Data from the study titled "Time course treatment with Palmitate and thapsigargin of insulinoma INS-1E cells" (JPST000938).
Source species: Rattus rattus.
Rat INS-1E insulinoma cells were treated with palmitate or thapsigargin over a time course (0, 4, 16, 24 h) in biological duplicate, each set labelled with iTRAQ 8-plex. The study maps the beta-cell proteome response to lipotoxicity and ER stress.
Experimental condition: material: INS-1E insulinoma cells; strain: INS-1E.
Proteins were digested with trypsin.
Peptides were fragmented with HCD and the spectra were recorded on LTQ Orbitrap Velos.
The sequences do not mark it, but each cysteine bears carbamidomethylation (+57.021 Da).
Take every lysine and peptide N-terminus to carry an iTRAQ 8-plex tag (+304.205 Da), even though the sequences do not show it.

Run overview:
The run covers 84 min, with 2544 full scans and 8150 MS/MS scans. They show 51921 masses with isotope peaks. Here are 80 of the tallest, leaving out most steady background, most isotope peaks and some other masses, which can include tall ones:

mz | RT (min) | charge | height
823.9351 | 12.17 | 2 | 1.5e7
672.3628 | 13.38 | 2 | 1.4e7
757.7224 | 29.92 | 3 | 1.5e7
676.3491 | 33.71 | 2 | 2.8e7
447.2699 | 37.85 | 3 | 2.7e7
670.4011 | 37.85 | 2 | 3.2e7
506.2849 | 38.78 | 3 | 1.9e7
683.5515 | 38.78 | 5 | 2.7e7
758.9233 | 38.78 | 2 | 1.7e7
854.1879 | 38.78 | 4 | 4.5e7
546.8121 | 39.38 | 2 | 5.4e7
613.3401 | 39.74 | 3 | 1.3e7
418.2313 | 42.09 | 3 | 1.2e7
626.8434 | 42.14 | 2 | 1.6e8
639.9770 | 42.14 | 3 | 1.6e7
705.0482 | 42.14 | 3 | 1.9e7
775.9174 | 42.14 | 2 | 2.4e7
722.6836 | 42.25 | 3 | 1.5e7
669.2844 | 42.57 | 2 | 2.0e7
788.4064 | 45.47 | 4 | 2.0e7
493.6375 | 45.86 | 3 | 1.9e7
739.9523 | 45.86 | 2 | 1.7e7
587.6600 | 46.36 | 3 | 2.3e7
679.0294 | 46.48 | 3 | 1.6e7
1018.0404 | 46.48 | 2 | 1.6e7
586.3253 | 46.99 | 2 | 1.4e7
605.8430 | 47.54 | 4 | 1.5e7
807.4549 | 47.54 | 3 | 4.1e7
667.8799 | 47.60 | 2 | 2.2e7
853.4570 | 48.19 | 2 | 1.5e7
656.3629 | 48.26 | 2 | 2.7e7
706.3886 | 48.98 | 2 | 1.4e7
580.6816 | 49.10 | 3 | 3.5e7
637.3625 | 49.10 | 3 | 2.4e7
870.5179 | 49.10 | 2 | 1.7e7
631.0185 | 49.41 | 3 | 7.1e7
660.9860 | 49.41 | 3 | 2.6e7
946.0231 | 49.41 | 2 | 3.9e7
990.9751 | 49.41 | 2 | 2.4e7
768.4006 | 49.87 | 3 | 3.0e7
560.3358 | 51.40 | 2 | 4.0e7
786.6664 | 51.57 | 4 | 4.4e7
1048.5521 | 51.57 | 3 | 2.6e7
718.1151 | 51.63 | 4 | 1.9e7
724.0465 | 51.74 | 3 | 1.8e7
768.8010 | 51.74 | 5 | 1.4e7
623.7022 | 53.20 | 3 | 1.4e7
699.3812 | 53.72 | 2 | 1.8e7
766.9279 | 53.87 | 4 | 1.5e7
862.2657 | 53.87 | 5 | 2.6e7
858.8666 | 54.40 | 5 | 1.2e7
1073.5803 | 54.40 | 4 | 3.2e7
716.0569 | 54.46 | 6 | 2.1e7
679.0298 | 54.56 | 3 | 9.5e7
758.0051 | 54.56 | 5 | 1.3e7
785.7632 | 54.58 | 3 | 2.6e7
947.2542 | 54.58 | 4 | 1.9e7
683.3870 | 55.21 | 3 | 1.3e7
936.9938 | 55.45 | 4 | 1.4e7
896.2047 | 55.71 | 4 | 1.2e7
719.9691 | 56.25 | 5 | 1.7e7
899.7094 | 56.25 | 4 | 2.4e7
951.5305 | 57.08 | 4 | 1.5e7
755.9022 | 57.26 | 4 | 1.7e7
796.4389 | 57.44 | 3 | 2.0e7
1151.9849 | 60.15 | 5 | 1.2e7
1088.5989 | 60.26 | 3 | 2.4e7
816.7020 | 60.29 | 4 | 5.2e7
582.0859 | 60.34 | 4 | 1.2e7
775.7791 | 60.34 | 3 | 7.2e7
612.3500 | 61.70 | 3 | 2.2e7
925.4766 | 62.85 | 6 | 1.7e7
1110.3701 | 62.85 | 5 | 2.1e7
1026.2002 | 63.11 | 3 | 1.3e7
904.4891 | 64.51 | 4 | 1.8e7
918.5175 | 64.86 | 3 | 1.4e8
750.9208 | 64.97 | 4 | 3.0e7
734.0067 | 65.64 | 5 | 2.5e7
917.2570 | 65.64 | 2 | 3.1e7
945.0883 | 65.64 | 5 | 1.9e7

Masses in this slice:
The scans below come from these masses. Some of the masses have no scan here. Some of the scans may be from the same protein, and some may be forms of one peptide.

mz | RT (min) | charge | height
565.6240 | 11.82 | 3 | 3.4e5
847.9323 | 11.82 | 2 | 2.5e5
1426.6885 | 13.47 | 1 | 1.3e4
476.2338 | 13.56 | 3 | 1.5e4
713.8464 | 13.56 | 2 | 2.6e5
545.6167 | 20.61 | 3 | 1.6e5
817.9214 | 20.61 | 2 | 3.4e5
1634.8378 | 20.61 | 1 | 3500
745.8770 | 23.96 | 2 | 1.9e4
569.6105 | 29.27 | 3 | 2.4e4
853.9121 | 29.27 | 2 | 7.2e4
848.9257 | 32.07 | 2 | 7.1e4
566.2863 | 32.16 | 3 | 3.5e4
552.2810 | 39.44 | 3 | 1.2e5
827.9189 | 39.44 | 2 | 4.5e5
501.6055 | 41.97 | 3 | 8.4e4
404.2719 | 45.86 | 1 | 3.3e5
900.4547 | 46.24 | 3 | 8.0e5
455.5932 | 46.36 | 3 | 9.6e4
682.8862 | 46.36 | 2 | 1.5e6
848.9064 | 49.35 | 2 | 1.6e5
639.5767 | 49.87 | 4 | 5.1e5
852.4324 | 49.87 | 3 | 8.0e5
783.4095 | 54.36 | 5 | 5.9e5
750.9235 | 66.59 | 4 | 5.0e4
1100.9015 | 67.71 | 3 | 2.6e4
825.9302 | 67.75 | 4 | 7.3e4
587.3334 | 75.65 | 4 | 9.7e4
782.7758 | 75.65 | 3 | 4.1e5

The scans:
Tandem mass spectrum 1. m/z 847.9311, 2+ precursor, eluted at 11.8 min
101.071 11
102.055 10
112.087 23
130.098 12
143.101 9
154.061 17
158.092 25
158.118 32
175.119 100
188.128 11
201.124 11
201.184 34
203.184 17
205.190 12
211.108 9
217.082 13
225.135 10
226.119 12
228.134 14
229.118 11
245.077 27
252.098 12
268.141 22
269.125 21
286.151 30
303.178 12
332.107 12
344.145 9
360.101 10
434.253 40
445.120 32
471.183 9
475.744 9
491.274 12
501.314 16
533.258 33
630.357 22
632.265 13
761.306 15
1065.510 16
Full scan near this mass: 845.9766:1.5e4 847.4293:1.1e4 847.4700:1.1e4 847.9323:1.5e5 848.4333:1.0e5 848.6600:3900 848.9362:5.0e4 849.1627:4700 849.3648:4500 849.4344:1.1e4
Call: EGSRTDDEVVQR (prob. 99%)
Fragment matches: imm. Q = 101.071; imm. E = 102.055; imm. R-NH3 = 112.087; y1-NH3 = 158.092; y1 = 175.119; int(EV-CO) = 201.124; int(EV-H2O) = 211.108; int(TD) = 217.082; int(VQ) = 228.134; int(EV) = 229.118; int(DE) = 245.077; y2-NH3 = 286.151; y2 = 303.178; int(TDD) = 332.107; int(DEV) = 344.145; int(DDE) = 360.101; b1 = 434.253; b6 2+ = 475.744; b2 = 491.274; y4 = 501.314; b7 2+ = 533.258; y5 = 630.357; b7 = 1065.510

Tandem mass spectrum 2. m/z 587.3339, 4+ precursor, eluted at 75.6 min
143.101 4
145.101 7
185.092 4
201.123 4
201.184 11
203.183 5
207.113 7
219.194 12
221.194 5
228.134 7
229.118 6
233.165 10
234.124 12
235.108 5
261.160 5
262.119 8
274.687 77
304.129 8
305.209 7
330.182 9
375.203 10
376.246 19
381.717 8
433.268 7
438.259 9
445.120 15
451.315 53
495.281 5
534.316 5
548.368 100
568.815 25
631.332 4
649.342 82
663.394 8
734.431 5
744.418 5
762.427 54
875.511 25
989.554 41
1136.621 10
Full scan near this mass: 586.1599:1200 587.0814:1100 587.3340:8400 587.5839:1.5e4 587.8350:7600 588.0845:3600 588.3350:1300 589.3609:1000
Call: GEGTLNLPWDQPALVK (prob. 80%); else GEGTLLNPWDQPALVK (prob. 5%)
Fragment matches (top candidate): tag ion = 305.209; y1 = 451.315; b4-H2O = 631.332; b4 = 649.342; a5 = 734.431; b5-H2O = 744.418; b5 = 762.427; b7 = 989.554

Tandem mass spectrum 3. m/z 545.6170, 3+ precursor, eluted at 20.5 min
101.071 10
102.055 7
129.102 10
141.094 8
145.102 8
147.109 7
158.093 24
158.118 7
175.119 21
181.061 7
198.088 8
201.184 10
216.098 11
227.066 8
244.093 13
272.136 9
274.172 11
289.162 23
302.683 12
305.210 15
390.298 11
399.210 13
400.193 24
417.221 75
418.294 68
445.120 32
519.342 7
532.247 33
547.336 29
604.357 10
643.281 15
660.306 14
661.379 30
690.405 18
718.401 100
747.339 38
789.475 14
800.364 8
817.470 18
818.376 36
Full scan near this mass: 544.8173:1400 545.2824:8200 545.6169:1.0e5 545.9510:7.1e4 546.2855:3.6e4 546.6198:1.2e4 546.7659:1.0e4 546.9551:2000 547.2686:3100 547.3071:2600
Call: LEGGGVASQDQGGR (prob. 99%)
Fragment matches: imm. Q = 101.071; imm. E = 102.055; y1-NH3 = 158.093; y1 = 175.119; int(SQ-H2O) = 198.088; int(SQ) = 216.098; int(QD) = 244.093; y3-NH3 = 272.136; y3 = 289.162; tag ion = 305.210; a1 = 390.298; y4-H2O = 399.210; y4-NH3 = 400.193; y4 = 417.221; b1 = 418.294; a2 = 519.342; y5 = 532.247; b2 = 547.336; b3 = 604.357; y6-NH3 = 643.281; y6 = 660.306; b4 = 661.379; a5 = 690.405; b5 = 718.401; y7 = 747.339; a6 = 789.475; y8-H2O = 800.364; b6 = 817.470; y8 = 818.376

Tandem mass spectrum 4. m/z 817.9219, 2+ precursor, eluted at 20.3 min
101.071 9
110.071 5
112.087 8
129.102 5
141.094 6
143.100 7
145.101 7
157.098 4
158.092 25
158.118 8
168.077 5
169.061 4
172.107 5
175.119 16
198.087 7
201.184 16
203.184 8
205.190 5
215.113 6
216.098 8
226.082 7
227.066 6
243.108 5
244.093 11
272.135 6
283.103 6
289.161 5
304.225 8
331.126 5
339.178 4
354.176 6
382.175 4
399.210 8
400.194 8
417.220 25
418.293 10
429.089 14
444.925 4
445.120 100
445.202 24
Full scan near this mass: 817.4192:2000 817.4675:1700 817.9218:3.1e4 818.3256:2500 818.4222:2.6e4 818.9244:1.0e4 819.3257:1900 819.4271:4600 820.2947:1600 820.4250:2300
The same neutral mass as scan 3, at another charge and at about the same time. Shared peaks include scan 3's b1, y1, y3 and y4.
Call: LEGGGVASQDQGGR (prob. 90%)
Fragment matches: imm. Q = 101.071; imm. R-NH3 = 112.087; y1-NH3 = 158.092; y1 = 175.119; y2-NH3 = 215.113; int(EGG-H2O) = 226.082; int(QGG) = 243.108; int(EGG) = 244.093; y3-NH3 = 272.135; y3 = 289.161; int(SQD) = 331.126; y4-H2O = 399.210; y4-NH3 = 400.194; y4 = 417.220; b1 = 418.293

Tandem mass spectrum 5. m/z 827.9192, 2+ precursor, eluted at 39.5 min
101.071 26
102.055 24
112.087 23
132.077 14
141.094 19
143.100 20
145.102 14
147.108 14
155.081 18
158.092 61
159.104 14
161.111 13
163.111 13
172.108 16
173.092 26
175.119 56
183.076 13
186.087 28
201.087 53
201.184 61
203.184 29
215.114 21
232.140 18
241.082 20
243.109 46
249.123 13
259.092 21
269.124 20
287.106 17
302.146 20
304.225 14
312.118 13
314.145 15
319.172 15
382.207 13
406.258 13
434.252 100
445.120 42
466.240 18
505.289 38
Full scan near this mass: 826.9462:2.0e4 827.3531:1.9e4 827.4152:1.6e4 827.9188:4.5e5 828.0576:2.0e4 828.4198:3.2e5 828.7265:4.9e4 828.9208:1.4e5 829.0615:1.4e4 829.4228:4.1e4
Call: EALGGQAEEFSGR (prob. 99%)
Fragment matches: imm. Q = 101.071; imm. E = 102.055; imm. R-NH3 = 112.087; y1-NH3 = 158.092; y1 = 175.119; y2-NH3 = 215.114; y2 = 232.140; int(GGQ) = 243.109; y3-NH3 = 302.146; int(GGQA) = 314.145; y3 = 319.172; a1 = 406.258; b1 = 434.252; y4 = 466.240; b2 = 505.289

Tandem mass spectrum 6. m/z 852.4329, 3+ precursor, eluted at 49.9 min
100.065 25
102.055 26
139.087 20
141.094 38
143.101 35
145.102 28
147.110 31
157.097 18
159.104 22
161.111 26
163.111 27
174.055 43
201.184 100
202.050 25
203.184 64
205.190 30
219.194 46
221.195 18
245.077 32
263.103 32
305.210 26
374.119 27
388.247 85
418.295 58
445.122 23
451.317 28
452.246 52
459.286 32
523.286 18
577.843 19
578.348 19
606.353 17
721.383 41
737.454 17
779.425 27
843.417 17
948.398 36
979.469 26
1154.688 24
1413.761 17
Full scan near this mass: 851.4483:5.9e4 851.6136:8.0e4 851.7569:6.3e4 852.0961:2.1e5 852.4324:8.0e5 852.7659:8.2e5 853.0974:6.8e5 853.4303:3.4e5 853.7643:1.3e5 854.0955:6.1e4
Call: M(ox)AFDEEVGSDSAELFRK (prob. 90%)
Fragment matches: imm. E = 102.055; tag ion = 305.210; y1 = 451.317; b1 = 452.246; b2-CH4SO = 459.286; b2 = 523.286; y7 2+ = 577.843; y7 2+ isotope = 578.348; b3-CH4SO = 606.353; b4-CH4SO = 721.383; y3-NH3 = 737.454; b6-CH4SO = 979.469; y7 = 1154.688; y10 = 1413.761

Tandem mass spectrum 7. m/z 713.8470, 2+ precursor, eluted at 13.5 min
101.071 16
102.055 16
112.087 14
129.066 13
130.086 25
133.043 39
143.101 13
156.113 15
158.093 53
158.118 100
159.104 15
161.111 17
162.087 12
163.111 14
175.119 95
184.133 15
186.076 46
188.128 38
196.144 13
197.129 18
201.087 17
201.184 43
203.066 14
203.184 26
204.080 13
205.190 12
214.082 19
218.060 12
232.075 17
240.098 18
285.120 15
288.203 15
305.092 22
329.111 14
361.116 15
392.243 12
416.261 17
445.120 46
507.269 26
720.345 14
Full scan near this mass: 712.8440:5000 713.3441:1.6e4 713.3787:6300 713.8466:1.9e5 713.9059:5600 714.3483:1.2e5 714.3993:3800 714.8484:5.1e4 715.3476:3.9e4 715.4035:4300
Call: SDSGCAEQLR (prob. 99%)
Fragment matches: imm. Q = 101.071; imm. E = 102.055; imm. R-NH3 = 112.087; imm. C(cam) = 133.043; y1-NH3 = 158.093; y1 = 175.119; y2 = 288.203; int(SGC) = 305.092; int(CAE) = 361.116; b1 = 392.243; y3 = 416.261; b2 = 507.269

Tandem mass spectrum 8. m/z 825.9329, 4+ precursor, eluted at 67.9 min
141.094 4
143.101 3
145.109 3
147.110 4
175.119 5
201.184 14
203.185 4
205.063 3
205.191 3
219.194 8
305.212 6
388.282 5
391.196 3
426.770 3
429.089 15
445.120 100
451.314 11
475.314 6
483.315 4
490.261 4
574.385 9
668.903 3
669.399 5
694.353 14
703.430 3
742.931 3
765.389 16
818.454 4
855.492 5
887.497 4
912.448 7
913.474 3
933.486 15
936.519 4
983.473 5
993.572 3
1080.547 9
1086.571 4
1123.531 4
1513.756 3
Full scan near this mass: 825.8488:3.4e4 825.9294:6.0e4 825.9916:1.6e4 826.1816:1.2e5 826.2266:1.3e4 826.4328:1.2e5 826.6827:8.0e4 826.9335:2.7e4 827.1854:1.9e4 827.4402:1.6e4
Call: GLVEDDFLM(ox)KVLEGM(ox)AFAGFVSER (prob. 99%)
Fragment matches: y1 = 175.119; tag ion = 305.212; y3 = 391.196; b2 = 475.314; y4 = 490.261; b3 = 574.385; y6 = 694.353; b4 = 703.430; y7 = 765.389; b5 = 818.454; y8 = 912.448; b6 = 933.486; b11 2+ = 936.519; y9 = 983.473; b7 = 1080.547

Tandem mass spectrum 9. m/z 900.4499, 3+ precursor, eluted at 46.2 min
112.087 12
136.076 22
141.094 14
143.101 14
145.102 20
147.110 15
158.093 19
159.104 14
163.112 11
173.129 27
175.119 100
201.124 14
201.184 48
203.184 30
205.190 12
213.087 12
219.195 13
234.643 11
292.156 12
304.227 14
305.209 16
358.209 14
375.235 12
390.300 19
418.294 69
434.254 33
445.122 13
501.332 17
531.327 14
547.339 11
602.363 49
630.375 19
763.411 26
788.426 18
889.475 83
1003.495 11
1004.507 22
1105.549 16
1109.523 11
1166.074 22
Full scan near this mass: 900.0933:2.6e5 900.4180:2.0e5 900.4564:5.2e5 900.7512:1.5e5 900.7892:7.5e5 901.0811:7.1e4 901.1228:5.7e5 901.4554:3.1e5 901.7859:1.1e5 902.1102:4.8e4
Call: LM(ox)ELSATRENETDTGEAGVSLR (prob. 90%)
Fragment matches: imm. R-NH3 = 112.087; y1-NH3 = 158.093; int(LS-CO) = 173.129; y1 = 175.119; int(LS) = 201.124; tag ion = 305.209; y3-NH3 = 358.209; y3 = 375.235; a1 = 390.300; b1 = 418.294; b2-CH4SO = 501.332; y5 = 531.327; y6 = 602.363; b3-CH4SO = 630.375; y8 = 788.426; y9 = 889.475; y19 2+ = 1003.495; y10 = 1004.507; y11 = 1105.549

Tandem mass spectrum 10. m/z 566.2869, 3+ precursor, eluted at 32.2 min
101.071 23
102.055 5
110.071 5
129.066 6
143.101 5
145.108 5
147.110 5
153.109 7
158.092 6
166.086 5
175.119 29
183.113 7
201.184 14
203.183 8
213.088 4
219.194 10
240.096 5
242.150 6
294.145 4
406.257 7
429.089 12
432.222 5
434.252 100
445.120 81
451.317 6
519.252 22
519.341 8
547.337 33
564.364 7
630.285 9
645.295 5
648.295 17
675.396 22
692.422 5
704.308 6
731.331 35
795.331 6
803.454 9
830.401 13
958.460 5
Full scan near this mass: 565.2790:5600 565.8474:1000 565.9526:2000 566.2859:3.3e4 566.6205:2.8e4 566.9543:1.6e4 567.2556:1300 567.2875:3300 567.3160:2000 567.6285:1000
Call: ELQQVM(ox)ESQER (prob. 99%)
Fragment matches: imm. Q = 101.071; imm. E = 102.055; y1-NH3 = 158.092; y1 = 175.119; int(LQ) = 242.150; a1 = 406.257; y3 = 432.222; b1 = 434.252; y4 = 519.252; a2 = 519.341; b2 = 547.337; y5-H2O = 630.285; y5 = 648.295; b3 = 675.396; y6-CH4SO = 731.331; y6 = 795.331; b4 = 803.454; y7-CH4SO = 830.401; y8-CH4SO = 958.460

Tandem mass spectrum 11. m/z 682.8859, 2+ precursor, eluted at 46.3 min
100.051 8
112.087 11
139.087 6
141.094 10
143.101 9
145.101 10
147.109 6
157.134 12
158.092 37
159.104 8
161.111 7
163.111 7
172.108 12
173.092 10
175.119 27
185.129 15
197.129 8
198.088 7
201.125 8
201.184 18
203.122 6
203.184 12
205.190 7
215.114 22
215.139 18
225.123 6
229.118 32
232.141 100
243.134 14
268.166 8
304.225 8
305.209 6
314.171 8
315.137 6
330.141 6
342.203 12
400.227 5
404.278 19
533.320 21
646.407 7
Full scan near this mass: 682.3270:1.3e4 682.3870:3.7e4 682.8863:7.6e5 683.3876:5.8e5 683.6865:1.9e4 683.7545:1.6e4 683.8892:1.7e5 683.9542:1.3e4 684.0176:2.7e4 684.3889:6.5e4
Call: VELALTSDGR (prob. 99%)
Fragment matches: imm. R-NH3 = 112.087; int(LA-CO) = 157.134; y1-NH3 = 158.092; y1 = 175.119; int(LA) = 185.129; int(LT-H2O) = 197.129; y2-NH3 = 215.114; int(LT) = 215.139; int(EL-H2O) = 225.123; y2 = 232.141; int(EL) = 243.134; tag ion = 305.209; int(ELA) = 314.171; y3-NH3 = 330.141; b1 = 404.278; b2 = 533.320; b3 = 646.407

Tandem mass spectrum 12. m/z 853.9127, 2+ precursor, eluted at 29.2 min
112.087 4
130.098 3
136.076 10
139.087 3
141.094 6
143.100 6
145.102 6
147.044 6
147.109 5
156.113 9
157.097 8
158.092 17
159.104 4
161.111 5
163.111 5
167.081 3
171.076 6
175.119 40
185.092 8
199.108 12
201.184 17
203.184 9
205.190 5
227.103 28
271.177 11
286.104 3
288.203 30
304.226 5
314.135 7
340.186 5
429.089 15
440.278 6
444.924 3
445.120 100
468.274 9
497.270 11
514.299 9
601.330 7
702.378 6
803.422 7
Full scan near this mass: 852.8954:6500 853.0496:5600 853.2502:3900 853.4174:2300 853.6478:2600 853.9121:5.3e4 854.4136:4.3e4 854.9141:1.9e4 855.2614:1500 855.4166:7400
Call: YM(ox)SSDTTSPELR (prob. 99%)
Fragment matches: imm. R-NH3 = 112.087; imm. Y = 136.076; y1-NH3 = 158.092; y1 = 175.119; y2-NH3 = 271.177; y2 = 288.203; int(SPE) = 314.135; int(PEL) = 340.186; a1 = 440.278; b1 = 468.274; y4-NH3 = 497.270; y4 = 514.299; y5 = 601.330; y6 = 702.378; y7 = 803.422

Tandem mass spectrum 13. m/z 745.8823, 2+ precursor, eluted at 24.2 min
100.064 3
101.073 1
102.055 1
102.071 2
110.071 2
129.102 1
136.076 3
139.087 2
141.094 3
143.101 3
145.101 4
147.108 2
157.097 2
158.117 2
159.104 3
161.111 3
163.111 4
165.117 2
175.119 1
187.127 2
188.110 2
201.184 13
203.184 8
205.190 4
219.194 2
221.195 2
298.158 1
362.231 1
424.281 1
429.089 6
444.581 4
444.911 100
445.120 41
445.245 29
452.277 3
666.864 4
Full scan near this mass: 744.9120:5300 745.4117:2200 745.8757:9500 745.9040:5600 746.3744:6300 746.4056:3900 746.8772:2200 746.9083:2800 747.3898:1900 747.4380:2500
Call: unknown

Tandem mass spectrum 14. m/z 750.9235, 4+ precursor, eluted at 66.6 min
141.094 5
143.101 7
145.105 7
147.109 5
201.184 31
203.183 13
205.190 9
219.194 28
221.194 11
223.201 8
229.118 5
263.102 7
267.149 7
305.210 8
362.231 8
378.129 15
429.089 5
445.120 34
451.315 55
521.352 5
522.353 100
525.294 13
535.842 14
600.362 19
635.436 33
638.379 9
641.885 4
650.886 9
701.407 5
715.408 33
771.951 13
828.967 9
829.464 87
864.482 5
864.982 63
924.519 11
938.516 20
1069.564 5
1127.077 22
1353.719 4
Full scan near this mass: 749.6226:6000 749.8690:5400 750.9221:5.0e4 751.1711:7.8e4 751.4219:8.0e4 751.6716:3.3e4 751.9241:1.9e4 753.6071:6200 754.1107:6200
Call: GYIKETELDAFFDDLLAK (prob. 99%)
Fragment matches: int(LD) = 229.118; int(FD) = 263.102; tag ion = 305.210; b1 = 362.231; int(FDD) = 378.129; y1 = 451.315; y2 = 522.353; b2 = 525.294; b4 2+ = 535.842; b5 2+ = 600.362; y3 = 635.436; b3 = 638.379; b6-H2O 2+ = 641.885; b6 2+ = 650.886; b7 2+ = 715.408; b8 2+ = 771.951; b9 2+ = 829.464; b10 2+ = 864.982; b11 2+ = 938.516; b13 2+ = 1069.564; b14 2+ = 1127.077

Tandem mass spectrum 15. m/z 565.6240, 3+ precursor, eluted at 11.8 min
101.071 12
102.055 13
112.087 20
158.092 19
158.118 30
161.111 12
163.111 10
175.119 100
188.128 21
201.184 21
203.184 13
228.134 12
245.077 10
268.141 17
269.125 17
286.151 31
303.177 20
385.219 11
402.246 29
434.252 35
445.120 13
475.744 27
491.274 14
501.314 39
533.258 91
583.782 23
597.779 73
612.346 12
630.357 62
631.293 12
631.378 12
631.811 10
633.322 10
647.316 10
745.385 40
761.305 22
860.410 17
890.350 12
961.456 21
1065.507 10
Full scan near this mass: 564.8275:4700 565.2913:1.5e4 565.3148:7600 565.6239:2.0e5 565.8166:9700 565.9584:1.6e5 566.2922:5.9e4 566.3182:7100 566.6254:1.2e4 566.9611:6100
The same neutral mass as scan 1, at another charge and at about the same time. The peaks in common include scan 1's b2, b6 2+, b7, b7 2+, y1, y2, y4 and y5.
Call: EGSRTDDEVVQR (prob. 99%)
Fragment matches: imm. Q = 101.071; imm. E = 102.055; imm. R-NH3 = 112.087; y1-NH3 = 158.092; y1 = 175.119; int(VQ) = 228.134; int(DE) = 245.077; y2-NH3 = 286.151; y2 = 303.177; y3-NH3 = 385.219; y3 = 402.246; b1 = 434.252; b6 2+ = 475.744; b2 = 491.274; y4 = 501.314; b7 2+ = 533.258; b8 2+ = 597.779; y5-H2O = 612.346; y5 = 630.357; b9 2+ = 647.316; y6 = 745.385; y7 = 860.410; y8 = 961.456; b7 = 1065.507

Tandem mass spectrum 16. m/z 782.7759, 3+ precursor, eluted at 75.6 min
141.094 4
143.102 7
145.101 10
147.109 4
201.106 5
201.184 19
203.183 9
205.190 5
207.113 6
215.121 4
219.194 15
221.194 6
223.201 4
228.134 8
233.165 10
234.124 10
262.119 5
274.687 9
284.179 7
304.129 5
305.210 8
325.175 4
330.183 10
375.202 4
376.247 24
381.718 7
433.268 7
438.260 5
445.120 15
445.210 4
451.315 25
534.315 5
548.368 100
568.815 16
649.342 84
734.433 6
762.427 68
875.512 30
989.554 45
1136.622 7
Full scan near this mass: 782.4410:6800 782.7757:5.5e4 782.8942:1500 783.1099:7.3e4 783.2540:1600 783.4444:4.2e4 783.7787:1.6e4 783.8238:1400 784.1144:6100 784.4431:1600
Call: GEGTLNLPWDQPALVK (prob. 75%); else GEGTLLNPWDQPALVK (prob. 15%)
Fragment matches (top candidate): tag ion = 305.210; y1 = 451.315; b4 = 649.342; a5 = 734.433; b5 = 762.427; b7 = 989.554

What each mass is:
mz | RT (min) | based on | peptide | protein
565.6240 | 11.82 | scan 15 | EGSRTDDEVVQR | Hsp90b1
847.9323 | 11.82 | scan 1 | EGSRTDDEVVQR | Hsp90b1
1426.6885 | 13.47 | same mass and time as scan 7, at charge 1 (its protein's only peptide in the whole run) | SDSGCAEQLR | Atp11b (rests on one peptide)
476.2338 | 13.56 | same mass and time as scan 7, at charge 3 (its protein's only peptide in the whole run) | SDSGCAEQLR | Atp11b (rests on one peptide)
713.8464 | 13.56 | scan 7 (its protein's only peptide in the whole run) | SDSGCAEQLR | Atp11b (rests on one peptide)
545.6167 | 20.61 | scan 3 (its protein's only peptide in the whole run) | LEGGGVASQDQGGR | Safb2 (rests on one peptide)
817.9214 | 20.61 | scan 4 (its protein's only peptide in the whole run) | LEGGGVASQDQGGR | Safb2 (rests on one peptide)
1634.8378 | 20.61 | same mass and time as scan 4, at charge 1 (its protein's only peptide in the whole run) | LEGGGVASQDQGGR | Safb2 (rests on one peptide)
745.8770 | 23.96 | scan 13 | unassigned | -
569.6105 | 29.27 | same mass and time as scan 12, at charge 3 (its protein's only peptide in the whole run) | YM(ox)SSDTTSPELR | Sin3a (rests on one peptide)
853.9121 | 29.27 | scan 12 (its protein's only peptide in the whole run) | YM(ox)SSDTTSPELR | Sin3a (rests on one peptide)
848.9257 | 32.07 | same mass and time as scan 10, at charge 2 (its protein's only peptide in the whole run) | ELQQVM(ox)ESQER | Gbp7 (rests on one peptide)
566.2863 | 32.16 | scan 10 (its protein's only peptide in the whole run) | ELQQVM(ox)ESQER | Gbp7 (rests on one peptide)
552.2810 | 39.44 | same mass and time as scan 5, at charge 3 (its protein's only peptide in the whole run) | EALGGQAEEFSGR | Cyp2s1 (rests on one peptide)
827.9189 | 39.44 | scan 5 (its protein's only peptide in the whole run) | EALGGQAEEFSGR | Cyp2s1 (rests on one peptide)
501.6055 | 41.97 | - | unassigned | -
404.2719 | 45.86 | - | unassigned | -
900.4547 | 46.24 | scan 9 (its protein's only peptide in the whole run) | LM(ox)ELSATRENETDTGEAGVSLR | Cep170 (rests on one peptide)
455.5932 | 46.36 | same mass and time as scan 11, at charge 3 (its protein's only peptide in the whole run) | VELALTSDGR | Mrpl42 (rests on one peptide)
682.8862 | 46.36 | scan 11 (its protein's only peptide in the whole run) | VELALTSDGR | Mrpl42 (rests on one peptide)
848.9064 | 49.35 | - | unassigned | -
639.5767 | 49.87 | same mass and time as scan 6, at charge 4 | M(ox)AFDEEVGSDSAELFRK | Sbf1
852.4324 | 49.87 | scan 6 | M(ox)AFDEEVGSDSAELFRK | Sbf1
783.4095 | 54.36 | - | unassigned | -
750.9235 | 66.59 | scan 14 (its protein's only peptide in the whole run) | GYIKETELDAFFDDLLAK | Scgn (rests on one peptide)
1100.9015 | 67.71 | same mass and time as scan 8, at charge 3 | GLVEDDFLM(ox)KVLEGM(ox)AFAGFVSER | Sbf1
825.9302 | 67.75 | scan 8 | GLVEDDFLM(ox)KVLEGM(ox)AFAGFVSER | Sbf1
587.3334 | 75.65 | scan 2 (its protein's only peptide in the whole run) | GEGTLNLPWDQPALVK (uncertain) | Itih6, if the peptide is right (rests on one peptide)
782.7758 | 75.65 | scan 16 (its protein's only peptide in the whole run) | GEGTLNLPWDQPALVK (uncertain) | Itih6, if the peptide is right (rests on one peptide)

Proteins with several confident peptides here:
- Scans 6 and 8: 2 peptides of SET binding factor 1 (Sbf1, M0RAP5, Rattus norvegicus). These scans cover residues 409-432 and 993-1009 of its 1893 residues.